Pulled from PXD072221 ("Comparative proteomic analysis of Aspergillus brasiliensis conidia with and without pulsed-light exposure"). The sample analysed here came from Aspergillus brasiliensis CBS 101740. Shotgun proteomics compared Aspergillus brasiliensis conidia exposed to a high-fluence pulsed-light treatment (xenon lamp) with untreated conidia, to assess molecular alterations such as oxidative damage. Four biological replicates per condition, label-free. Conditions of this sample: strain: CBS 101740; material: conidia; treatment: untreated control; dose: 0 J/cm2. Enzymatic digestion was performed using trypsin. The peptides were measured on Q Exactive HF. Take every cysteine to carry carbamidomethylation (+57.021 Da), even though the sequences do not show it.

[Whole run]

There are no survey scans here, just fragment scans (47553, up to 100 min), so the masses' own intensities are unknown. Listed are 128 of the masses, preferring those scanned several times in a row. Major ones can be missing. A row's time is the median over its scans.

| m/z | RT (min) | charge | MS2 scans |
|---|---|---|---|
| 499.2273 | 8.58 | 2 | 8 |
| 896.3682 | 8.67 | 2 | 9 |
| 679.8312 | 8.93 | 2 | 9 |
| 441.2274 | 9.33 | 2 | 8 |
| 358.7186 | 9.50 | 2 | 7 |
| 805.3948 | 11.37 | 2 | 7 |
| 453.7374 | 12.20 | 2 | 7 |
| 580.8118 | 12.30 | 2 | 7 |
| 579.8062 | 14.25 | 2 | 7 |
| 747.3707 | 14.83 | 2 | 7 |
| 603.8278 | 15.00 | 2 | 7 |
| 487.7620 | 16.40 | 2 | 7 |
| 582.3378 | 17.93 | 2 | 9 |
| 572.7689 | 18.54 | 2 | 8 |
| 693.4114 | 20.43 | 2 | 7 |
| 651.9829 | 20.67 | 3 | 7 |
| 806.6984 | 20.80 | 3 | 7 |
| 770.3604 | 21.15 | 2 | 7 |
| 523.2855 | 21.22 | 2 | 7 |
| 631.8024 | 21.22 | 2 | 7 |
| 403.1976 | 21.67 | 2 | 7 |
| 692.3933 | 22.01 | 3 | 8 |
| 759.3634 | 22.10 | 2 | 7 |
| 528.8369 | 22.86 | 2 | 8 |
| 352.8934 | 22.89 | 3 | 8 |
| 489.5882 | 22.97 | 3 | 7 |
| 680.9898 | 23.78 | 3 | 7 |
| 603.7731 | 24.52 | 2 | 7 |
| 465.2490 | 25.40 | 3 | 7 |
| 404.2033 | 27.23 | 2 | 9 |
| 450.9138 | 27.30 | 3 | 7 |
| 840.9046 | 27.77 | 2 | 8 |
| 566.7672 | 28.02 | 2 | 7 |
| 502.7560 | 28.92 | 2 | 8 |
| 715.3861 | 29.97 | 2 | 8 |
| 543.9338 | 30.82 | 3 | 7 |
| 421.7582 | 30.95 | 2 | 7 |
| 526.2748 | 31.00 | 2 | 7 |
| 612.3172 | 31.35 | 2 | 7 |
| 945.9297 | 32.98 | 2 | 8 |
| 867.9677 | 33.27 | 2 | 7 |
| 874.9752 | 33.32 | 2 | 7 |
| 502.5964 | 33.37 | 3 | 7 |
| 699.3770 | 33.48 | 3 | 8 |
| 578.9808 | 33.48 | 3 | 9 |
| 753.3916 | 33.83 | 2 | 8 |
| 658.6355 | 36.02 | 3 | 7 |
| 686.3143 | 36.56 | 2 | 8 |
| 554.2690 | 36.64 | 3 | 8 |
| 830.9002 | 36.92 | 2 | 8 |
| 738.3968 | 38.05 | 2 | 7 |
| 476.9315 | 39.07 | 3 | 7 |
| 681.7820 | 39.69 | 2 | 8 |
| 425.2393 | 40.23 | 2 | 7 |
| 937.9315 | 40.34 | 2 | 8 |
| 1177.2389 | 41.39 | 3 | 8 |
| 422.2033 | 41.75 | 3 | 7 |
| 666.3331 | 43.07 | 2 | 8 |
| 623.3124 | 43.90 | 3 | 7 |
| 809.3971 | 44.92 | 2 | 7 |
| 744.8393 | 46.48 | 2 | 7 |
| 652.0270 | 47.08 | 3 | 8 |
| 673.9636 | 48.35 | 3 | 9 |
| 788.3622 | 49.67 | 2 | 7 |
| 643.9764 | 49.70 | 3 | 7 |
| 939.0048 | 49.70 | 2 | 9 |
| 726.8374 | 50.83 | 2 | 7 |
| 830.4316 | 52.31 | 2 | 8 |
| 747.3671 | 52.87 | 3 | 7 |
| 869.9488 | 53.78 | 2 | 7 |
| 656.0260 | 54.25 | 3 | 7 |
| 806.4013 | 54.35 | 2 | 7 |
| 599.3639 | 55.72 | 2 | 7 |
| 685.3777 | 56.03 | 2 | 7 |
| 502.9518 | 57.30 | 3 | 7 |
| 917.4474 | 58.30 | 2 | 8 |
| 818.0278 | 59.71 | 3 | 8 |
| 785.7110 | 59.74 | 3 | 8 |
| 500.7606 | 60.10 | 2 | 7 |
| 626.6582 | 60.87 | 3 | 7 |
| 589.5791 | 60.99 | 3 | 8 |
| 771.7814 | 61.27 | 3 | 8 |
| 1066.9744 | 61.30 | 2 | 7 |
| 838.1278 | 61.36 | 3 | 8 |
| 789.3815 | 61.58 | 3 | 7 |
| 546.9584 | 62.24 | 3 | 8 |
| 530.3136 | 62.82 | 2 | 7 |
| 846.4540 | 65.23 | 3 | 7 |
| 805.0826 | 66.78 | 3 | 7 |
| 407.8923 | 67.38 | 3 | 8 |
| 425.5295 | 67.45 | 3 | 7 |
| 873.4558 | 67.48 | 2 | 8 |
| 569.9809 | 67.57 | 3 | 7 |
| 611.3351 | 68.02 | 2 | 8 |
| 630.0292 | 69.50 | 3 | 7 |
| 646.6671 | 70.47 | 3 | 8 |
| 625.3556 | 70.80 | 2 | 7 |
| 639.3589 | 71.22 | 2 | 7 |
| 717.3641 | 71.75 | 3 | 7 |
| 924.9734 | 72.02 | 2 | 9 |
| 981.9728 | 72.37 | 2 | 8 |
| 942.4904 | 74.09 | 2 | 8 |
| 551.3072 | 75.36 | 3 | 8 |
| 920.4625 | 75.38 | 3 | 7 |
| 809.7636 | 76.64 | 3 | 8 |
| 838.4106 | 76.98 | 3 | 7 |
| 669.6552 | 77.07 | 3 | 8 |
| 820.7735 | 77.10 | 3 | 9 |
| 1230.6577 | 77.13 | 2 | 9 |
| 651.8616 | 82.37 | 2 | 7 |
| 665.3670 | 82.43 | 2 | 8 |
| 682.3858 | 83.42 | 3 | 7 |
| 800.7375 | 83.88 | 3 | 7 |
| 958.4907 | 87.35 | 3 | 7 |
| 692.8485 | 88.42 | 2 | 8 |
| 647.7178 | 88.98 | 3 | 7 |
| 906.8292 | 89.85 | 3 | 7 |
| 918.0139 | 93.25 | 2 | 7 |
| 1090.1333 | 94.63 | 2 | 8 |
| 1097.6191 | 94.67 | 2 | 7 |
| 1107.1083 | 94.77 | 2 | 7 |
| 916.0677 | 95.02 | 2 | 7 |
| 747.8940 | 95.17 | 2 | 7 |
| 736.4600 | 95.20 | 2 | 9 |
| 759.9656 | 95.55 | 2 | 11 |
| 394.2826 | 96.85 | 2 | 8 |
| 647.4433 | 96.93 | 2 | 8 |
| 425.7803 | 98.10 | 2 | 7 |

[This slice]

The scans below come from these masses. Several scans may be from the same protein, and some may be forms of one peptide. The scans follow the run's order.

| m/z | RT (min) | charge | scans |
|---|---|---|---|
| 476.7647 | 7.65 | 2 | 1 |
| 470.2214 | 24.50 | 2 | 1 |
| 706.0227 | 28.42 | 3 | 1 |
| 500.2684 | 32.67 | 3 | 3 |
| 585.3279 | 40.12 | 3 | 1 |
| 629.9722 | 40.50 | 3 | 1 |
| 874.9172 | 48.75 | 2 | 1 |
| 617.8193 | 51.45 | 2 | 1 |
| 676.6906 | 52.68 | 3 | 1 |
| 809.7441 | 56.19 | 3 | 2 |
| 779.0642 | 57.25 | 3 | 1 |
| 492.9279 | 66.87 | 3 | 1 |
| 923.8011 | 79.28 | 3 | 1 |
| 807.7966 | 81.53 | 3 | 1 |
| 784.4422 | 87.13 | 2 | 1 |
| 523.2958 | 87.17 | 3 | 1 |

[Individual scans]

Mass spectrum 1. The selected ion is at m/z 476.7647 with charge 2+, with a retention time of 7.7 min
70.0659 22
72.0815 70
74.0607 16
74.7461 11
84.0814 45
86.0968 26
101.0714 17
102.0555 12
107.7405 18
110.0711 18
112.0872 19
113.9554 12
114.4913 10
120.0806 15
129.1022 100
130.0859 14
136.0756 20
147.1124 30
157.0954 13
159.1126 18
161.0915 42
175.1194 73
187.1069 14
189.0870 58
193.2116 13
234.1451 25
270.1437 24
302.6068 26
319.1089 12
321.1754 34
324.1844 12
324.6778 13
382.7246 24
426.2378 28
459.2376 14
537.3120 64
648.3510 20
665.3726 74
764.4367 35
Fragment annotation: {"imm(V)": 72.0815, "a1": 74.0607, "imm(K-NH3)": 84.0814, "imm(Q)": 101.0714, "imm(R-NH3)": 112.0872, "imm(F)": 120.0806, "int SV-CO": 159.1126, "a2": 161.0915, "y1": 175.1194, "int SV": 187.1069, "b2": 189.0870, "b3-H2O": 270.1437, "y5-H2O++": 324.1844, "y5-NH3++": 324.6778, "y6++": 382.7246, "y7++": 426.2378, "y4": 537.3120, "y5-NH3": 648.3510, "y5": 665.3726, "y6": 764.4367}
Sequence: TSVQSFKR, almost certain

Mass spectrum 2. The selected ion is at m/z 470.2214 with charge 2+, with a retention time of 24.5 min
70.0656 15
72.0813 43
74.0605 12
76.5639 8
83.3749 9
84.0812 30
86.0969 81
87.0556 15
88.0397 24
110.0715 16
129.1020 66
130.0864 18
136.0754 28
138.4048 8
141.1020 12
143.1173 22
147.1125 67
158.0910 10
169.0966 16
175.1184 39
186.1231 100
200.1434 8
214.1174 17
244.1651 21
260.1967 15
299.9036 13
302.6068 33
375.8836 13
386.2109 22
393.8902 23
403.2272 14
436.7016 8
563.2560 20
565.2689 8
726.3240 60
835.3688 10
Fragment annotation: {"imm(V)": 72.0813, "imm(L/I)": 86.0969, "a1": 87.0556, "imm(D)": 88.0397, "imm(Y)": 136.0754, "y1-NH3": 158.0910, "y1": 175.1184, "a2": 186.1231, "b2": 214.1174, "y3": 403.2272, "y4": 563.2560, "y5": 726.3240}
Sequence: NVYCLDR, highly likely

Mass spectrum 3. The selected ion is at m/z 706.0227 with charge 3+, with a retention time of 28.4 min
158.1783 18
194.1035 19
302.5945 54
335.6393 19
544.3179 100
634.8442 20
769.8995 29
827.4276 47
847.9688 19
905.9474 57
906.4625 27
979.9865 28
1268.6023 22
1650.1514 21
Fragment annotation: {"y5": 544.3179, "y12++": 634.8442, "y15++": 769.8995, "y8": 827.4276, "y18++": 905.9474}
Sequence: SAFGTNGNVGLRDPADPSKGR, highly likely

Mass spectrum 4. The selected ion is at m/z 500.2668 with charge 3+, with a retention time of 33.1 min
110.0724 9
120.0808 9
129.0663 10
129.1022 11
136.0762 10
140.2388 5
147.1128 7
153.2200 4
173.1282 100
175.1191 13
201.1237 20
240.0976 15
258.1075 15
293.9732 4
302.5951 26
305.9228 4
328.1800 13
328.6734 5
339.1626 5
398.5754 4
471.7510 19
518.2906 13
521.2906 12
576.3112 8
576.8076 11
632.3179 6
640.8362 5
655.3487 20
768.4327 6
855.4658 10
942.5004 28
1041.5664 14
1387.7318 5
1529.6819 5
Fragment annotation: {"imm(H)": 110.0724, "a2": 173.1282, "y1": 175.1191, "b2": 201.1237, "int EQ-H2O": 240.0976, "int EQ": 258.1075, "y5++": 328.1800, "y8++": 471.7510, "y4": 518.2906, "y9++": 521.2906, "y10-H2O++": 576.3112, "y10-NH3++": 576.8076, "y11-H2O++": 640.8362, "y5": 655.3487, "y6": 768.4327, "y7": 855.4658, "y8": 942.5004, "y9": 1041.5664}
Sequence: SLEQVSSLHETIR, almost certain

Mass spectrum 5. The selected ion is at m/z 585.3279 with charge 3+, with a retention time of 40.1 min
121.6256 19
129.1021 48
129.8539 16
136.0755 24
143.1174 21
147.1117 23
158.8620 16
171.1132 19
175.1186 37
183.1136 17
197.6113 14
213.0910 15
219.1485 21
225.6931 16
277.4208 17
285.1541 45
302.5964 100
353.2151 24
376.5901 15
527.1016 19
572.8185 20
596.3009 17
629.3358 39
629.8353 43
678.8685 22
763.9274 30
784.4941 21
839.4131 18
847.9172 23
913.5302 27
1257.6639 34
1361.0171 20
Fragment annotation: {"y1-H2O": 129.1021, "y1": 147.1117, "b3": 285.1541, "y11++": 629.3358, "y11++ M+1": 629.8353, "y12++": 678.8685, "y14++": 763.9274, "y7": 784.4941, "y8": 913.5302, "y11": 1257.6639}
Sequence: INGIVSEQEGPIKELK, highly likely

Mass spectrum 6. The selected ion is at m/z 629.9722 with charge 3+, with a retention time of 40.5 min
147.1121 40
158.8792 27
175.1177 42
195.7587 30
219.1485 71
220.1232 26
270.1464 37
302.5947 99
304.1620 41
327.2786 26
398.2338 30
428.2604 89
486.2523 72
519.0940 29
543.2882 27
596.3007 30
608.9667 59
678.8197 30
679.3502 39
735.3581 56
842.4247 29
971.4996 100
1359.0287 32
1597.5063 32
Fragment annotation: {"y1": 175.1177, "y4": 428.2604, "y5": 543.2882, "y11++": 678.8197, "y12++": 735.3581, "y14++": 842.4247}
Sequence: M(ox)GTLIDRFEEHDGPVR, highly likely

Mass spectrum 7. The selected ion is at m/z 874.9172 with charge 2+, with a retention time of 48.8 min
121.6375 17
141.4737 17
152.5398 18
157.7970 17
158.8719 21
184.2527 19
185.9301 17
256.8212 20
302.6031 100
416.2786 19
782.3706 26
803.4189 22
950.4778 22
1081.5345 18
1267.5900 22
Fragment annotation: {"y4": 416.2786, "y15++": 782.3706, "y8": 803.4189, "y9": 950.4778, "y10": 1081.5345, "y12": 1267.5900}
Sequence: ANPAQADMFGNTDAVVK, highly likely

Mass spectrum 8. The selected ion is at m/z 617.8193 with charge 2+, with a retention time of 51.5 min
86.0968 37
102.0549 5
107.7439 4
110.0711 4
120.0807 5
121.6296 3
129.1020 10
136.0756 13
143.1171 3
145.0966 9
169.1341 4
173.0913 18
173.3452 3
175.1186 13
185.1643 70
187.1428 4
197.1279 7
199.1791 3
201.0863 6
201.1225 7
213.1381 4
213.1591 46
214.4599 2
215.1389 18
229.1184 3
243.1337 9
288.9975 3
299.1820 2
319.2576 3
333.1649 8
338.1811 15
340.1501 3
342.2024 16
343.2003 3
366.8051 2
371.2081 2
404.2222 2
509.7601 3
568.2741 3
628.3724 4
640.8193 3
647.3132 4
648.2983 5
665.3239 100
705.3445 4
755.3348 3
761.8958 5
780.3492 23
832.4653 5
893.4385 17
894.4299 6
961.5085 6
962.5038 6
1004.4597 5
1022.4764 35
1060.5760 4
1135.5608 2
Fragment annotation: {"imm(L/I)": 86.0968, "imm(E)": 102.0549, "imm(Y)": 136.0756, "y1": 175.1186, "a2": 185.1643, "int ID-CO": 201.1225, "b2": 213.1591, "int LE-CO": 215.1389, "int ID": 229.1184, "int LE": 243.1337, "y5++": 333.1649, "y2": 338.1811, "b3": 342.2024, "y4": 568.2741, "y5-H2O": 647.3132, "y5-NH3": 648.2983, "y5": 665.3239, "y6": 780.3492, "y7": 893.4385, "y8-H2O": 1004.4597, "y8": 1022.4764, "y9": 1135.5608}
Sequence: VLEIDPTEYR, almost certain

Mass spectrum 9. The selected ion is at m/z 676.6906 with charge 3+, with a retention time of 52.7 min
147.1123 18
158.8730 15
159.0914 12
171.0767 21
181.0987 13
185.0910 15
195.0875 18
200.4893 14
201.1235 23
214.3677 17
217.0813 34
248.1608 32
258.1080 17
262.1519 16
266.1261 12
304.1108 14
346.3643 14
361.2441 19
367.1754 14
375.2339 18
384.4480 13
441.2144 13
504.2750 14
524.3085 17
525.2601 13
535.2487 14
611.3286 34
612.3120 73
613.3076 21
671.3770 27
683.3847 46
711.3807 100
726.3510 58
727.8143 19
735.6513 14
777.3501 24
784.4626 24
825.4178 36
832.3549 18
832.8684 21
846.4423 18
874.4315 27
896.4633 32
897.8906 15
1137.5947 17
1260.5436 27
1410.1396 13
Fragment annotation: {"y1": 147.1123, "y2": 248.1608, "y3": 361.2441, "y4": 524.3085, "b6": 612.3120, "y5": 671.3770, "a7": 683.3847, "b7": 711.3807, "y6": 784.4626, "b14-H2O++": 825.4178, "a8": 846.4423, "b8": 874.4315, "y9-NH3": 1137.5947}
Sequence: ERPASAVYQNQLFYITK, almost certain

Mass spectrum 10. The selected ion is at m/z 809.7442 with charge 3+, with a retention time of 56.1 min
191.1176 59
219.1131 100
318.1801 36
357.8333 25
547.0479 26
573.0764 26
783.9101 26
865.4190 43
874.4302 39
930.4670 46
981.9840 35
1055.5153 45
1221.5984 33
Fragment annotation: {"a2": 191.1176, "b2": 219.1131, "b3": 318.1801, "y8": 865.4190, "y16++": 874.4302, "b17-H2O++": 930.4670, "y18++": 981.9840, "y19++": 1055.5153}
Sequence: FAVFSQGNQQVDIKDLSNSTTK, about even

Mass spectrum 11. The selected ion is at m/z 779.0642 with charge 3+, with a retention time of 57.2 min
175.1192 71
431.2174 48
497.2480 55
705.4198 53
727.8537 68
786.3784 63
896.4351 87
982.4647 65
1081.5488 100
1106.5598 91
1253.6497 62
Fragment annotation: {"b9++": 497.2480, "b8": 896.4351, "y9": 982.4647, "y10": 1081.5488, "b10": 1106.5598, "b11": 1253.6497}
Sequence: GIDFHPTQPLFVSGGDDYKIK isolated at M+1, highly likely

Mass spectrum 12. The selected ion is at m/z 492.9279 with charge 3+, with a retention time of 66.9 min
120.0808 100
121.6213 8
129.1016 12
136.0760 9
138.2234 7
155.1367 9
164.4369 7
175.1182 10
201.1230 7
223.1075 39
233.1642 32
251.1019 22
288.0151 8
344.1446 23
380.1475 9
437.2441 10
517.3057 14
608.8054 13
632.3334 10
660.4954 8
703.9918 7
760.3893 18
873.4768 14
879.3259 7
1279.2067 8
Fragment annotation: {"imm(F)": 120.0808, "y1-H2O": 129.1016, "a2": 233.1642, "int LDD": 344.1446, "y7++": 437.2441, "y4": 517.3057, "y10++": 608.8054, "y5": 632.3334, "y6": 760.3893, "y7": 873.4768}
Sequence: FLDDILQDVRDK, highly likely

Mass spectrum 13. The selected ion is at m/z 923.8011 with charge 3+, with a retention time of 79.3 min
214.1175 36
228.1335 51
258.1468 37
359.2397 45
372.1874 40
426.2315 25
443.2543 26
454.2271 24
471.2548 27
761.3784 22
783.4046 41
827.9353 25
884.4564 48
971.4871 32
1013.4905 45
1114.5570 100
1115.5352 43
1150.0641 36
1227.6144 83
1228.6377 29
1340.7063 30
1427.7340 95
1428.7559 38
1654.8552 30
Fragment annotation: {"int NV": 214.1175, "int LN": 228.1335, "b3": 258.1468, "y3": 359.2397, "b4": 372.1874, "a5": 443.2543, "b5-NH3": 454.2271, "b5": 471.2548, "y7": 783.4046, "y15++": 827.9353, "y8": 884.4564, "y18++": 971.4871, "y9": 1013.4905, "y10": 1114.5570, "b11": 1115.5352, "y21++": 1150.0641, "y11": 1227.6144, "y12": 1340.7063, "y13": 1427.7340, "y15": 1654.8552}
Sequence: SGLNVDELDTANLSLLTETHATDLAR, almost certain

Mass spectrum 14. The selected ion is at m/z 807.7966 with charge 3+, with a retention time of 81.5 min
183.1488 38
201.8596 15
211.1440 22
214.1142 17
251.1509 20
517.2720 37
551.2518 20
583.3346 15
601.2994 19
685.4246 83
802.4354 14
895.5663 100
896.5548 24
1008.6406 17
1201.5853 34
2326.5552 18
Fragment annotation: {"int LP-CO": 183.1488, "int LP": 211.1440, "b11++": 601.2994, "y6": 685.4246, "y8": 895.5663, "y9": 1008.6406, "b11": 1201.5853}
Sequence: IAWTNSLDKGDLVLPIPSLQIK, about even

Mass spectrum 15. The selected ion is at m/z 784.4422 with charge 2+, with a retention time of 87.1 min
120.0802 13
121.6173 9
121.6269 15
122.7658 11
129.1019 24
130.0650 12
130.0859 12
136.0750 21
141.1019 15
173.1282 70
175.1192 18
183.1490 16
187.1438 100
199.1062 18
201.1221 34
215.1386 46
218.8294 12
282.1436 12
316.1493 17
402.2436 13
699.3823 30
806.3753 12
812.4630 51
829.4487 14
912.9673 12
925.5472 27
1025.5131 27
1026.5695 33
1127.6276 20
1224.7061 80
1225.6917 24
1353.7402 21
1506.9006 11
Fragment annotation: {"imm(F)": 120.0802, "imm(Y)": 136.0750, "y1": 175.1192, "a2": 187.1438, "int PT": 199.1062, "b2": 215.1386, "y5": 699.3823, "y6": 812.4630, "y7": 925.5472, "y9": 1127.6276, "y10": 1224.7061, "y11": 1353.7402}
Sequence: TLEPTTILTYLFR, almost certain

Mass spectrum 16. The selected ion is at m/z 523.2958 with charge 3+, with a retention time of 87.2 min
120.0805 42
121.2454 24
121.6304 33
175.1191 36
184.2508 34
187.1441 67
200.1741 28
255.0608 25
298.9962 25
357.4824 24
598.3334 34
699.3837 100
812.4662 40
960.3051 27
Same neutral mass as scan 15, at another charge and at about the same time. The peaks in common include that scan's y1, y5 and y6.
Fragment annotation: {"imm(F)": 120.0805, "y1": 175.1191, "a2": 187.1441, "y4": 598.3334, "y5": 699.3837, "y6": 812.4662}
Sequence: TLEPTTILTYLFR, highly likely

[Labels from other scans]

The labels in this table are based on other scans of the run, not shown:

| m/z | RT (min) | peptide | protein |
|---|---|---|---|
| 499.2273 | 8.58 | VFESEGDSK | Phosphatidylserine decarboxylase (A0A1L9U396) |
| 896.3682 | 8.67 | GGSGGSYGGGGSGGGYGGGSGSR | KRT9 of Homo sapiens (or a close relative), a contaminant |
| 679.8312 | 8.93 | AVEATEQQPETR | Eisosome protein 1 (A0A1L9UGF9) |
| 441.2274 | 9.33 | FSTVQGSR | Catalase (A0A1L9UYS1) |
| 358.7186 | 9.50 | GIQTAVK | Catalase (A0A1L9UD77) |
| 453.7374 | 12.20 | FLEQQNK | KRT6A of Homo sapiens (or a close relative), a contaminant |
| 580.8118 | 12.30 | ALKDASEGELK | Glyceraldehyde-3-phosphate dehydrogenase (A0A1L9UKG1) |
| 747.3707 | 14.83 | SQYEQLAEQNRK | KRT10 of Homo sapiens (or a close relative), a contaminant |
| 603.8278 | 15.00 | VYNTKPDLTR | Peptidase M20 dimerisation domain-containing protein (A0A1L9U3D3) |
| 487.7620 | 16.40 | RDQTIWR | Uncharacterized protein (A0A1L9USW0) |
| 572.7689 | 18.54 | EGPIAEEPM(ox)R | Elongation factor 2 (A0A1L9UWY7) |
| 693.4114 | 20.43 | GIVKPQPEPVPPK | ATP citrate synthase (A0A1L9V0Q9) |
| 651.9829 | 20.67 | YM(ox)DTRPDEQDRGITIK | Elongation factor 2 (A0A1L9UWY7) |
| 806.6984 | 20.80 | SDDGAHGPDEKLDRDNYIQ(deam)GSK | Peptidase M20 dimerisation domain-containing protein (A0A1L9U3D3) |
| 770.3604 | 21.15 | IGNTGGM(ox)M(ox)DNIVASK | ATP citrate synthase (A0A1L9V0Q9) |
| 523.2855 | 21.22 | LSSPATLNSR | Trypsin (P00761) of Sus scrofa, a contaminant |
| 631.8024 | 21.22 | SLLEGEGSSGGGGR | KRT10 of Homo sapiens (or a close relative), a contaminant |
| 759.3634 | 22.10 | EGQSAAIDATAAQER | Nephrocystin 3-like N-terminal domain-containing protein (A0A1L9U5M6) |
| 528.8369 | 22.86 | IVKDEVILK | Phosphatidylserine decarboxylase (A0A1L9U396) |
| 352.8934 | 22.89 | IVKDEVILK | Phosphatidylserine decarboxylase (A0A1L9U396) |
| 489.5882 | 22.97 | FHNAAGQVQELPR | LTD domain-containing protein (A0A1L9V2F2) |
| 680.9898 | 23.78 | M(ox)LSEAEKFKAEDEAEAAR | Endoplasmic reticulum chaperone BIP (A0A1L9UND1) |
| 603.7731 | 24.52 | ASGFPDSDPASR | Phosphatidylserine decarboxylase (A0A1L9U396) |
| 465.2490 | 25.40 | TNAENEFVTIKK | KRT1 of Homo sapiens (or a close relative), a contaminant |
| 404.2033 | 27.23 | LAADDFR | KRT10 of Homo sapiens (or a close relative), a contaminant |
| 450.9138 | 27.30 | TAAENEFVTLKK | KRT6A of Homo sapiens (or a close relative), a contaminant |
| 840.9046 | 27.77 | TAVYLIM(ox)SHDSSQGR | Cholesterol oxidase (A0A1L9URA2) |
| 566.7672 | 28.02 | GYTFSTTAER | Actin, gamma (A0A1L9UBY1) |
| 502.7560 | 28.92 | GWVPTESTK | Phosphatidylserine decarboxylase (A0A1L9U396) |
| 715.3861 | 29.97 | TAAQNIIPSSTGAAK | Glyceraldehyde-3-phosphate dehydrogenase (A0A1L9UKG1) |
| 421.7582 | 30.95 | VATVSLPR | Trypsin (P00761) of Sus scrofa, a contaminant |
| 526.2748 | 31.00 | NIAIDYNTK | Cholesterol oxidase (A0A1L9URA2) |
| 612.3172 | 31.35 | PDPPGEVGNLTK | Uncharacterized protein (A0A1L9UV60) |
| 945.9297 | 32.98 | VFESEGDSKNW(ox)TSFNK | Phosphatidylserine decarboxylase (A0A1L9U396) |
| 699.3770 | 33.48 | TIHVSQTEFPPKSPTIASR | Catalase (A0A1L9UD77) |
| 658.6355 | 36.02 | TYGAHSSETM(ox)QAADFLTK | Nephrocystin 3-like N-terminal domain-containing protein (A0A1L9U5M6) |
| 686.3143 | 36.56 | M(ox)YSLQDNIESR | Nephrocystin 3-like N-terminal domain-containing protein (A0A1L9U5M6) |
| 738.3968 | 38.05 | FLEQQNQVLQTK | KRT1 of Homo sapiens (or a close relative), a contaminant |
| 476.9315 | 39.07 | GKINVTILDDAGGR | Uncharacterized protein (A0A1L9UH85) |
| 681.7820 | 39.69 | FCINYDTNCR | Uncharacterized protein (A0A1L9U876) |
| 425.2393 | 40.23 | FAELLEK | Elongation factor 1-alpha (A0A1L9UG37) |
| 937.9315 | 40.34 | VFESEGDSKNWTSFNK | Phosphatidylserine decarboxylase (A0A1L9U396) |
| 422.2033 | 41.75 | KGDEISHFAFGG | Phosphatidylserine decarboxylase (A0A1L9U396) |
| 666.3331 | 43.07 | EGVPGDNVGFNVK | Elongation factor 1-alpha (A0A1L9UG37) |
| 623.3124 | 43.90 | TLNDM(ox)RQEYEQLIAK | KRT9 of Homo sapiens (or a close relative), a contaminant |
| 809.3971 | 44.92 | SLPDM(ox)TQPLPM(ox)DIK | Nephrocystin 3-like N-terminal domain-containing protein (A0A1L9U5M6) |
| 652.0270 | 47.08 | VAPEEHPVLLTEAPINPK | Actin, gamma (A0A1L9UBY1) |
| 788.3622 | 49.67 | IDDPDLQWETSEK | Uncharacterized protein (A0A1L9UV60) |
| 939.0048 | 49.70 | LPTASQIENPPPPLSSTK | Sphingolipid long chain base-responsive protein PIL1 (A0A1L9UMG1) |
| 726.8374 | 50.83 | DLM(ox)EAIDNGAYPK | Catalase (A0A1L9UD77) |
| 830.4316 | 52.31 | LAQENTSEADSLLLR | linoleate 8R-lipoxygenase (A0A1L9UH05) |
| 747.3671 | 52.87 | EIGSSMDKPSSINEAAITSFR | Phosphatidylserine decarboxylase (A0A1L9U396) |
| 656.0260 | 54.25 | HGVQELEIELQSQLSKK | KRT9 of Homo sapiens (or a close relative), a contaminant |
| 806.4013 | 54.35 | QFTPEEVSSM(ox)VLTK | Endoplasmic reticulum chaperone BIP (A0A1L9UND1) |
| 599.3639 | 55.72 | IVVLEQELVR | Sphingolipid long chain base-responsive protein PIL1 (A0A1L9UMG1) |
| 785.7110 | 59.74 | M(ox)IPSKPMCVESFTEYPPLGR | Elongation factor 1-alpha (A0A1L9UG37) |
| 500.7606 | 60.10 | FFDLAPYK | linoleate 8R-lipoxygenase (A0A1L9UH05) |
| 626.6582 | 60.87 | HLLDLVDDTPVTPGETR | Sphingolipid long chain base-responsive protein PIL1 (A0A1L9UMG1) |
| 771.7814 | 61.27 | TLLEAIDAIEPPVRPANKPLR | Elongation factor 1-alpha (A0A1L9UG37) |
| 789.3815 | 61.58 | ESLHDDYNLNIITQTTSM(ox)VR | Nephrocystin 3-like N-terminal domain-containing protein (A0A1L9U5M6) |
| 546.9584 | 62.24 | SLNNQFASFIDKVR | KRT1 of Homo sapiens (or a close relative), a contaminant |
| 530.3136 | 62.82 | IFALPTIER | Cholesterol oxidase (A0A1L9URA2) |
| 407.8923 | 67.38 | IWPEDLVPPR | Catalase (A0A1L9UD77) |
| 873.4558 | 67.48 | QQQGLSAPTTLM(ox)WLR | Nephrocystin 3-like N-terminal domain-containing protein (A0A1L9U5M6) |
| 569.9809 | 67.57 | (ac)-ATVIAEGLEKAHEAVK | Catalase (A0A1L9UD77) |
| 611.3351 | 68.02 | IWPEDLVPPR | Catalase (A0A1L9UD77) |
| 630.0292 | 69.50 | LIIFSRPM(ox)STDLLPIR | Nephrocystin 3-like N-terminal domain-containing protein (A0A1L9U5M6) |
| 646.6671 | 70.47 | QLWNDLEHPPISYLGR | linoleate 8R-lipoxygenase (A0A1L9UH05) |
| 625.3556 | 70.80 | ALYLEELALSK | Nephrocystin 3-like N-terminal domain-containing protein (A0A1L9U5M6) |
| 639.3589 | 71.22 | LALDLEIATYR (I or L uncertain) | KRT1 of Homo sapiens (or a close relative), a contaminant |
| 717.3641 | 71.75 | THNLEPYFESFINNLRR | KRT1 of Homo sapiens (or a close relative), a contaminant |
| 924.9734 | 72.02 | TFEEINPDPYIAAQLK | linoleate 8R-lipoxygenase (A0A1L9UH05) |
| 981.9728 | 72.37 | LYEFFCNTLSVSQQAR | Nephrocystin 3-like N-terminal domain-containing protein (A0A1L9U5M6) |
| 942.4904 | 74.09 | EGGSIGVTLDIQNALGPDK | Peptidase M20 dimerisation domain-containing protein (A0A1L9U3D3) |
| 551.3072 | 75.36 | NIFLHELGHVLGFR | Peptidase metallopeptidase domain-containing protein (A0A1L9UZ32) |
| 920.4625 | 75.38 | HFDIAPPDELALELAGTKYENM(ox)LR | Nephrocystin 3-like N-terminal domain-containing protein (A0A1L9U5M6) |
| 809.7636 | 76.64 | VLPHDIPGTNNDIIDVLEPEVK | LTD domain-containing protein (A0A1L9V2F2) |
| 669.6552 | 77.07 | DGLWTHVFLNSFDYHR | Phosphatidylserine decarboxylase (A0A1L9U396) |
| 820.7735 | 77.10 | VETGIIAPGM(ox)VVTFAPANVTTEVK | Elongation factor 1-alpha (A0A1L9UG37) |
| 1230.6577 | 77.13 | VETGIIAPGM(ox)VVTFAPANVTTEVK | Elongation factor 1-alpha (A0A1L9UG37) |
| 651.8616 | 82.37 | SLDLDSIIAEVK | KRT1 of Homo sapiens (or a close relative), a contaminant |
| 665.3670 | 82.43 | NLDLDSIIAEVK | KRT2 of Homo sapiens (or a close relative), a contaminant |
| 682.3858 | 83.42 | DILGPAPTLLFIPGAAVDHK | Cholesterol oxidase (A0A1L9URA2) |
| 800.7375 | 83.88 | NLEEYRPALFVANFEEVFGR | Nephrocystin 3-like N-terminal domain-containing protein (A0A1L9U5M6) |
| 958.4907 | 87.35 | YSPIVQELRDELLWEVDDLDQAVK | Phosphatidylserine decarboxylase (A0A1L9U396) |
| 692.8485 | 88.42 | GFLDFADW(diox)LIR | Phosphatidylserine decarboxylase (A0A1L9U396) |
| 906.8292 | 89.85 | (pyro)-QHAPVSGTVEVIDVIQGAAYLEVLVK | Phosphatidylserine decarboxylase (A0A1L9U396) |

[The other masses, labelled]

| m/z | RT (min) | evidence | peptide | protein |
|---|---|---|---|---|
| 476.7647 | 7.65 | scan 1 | TSVQSFKR | Coatomer subunit alpha (A0A1L9UK38) |
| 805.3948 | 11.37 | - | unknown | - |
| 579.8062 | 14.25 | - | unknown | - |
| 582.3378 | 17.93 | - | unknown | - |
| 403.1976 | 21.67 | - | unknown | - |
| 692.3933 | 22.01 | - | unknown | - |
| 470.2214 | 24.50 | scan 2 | NVYCLDR | Coatomer subunit alpha (A0A1L9UK38) |
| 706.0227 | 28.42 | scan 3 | SAFGTNGNVGLRDPADPSKGR | arginine--tRNA ligase (A0A1L9UXA7) |
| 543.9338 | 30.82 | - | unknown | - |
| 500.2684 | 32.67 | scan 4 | SLEQVSSLHETIR | Coatomer subunit alpha (A0A1L9UK38) |
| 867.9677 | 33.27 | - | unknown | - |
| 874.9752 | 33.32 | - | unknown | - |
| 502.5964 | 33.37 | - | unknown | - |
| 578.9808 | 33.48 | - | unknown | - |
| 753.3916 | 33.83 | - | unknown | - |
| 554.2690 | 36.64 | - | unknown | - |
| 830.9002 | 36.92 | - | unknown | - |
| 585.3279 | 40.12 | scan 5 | INGIVSEQEGPIKELK | arginine--tRNA ligase (A0A1L9UXA7) |
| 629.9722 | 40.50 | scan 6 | M(ox)GTLIDRFEEHDGPVR | Coatomer subunit alpha (A0A1L9UK38) |
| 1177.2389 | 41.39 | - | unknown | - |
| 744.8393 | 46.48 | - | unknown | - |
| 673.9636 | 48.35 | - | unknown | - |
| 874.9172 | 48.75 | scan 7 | ANPAQADMFGNTDAVVK | Coatomer subunit alpha (A0A1L9UK38) |
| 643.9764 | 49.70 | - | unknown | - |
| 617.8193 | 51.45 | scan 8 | VLEIDPTEYR | Coatomer subunit alpha (A0A1L9UK38) |
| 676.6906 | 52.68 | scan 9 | ERPASAVYQNQLFYITK | Coatomer subunit alpha (A0A1L9UK38) |
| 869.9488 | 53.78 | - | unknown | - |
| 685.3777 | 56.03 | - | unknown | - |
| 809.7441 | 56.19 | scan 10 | FAVFSQGNQQVDIKDLSNSTTK (uncertain) | Coatomer subunit alpha (A0A1L9UK38), if the peptide is right |
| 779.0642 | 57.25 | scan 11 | GIDFHPTQPLFVSGGDDYKIK isolated at M+1 | Coatomer subunit alpha (A0A1L9UK38) |
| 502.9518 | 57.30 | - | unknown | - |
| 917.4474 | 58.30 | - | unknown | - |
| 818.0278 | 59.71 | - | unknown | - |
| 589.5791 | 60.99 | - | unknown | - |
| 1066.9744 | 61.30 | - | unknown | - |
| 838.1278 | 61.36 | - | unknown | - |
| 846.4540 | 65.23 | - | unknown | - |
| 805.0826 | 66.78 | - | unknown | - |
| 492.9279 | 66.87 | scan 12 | FLDDILQDVRDK | arginine--tRNA ligase (A0A1L9UXA7) |
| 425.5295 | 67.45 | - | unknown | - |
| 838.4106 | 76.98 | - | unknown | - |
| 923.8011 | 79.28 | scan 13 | SGLNVDELDTANLSLLTETHATDLAR | arginine--tRNA ligase (A0A1L9UXA7) |
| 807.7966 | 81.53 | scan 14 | IAWTNSLDKGDLVLPIPSLQIK (uncertain) | arginine--tRNA ligase (A0A1L9UXA7), if the peptide is right |
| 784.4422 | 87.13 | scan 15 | TLEPTTILTYLFR | arginine--tRNA ligase (A0A1L9UXA7) |
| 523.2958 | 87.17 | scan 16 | TLEPTTILTYLFR | arginine--tRNA ligase (A0A1L9UXA7) |
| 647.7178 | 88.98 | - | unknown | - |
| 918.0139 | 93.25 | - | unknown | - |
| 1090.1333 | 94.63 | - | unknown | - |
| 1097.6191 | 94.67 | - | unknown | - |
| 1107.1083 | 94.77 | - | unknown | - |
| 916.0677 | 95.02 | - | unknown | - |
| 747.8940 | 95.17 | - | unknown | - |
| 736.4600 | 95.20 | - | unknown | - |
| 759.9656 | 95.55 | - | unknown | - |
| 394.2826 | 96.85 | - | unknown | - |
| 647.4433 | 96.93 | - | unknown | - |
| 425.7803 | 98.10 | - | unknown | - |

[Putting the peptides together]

- Scans 1, 2, 4, 6, 7, 8, 9 and 11: 8 peptides of Coatomer subunit alpha (ASPBRDRAFT_196184, A0A1L9UK38). These scans cover residues 46-82, 192-208, 292-299, 332-348, 529-541, 589-595 and 601-610 of its 1212 residues. Scan 10 may belong here too.
- Scans 3, 5, 12, 13, 15 and 16: 5 peptides of arginine--tRNA ligase (ASPBRDRAFT_26772, A0A1L9UXA7). These scans cover residues 134-154, 239-254, 457-468, 543-568 and 583-595 of its 646 residues. Scan 14 may belong here too.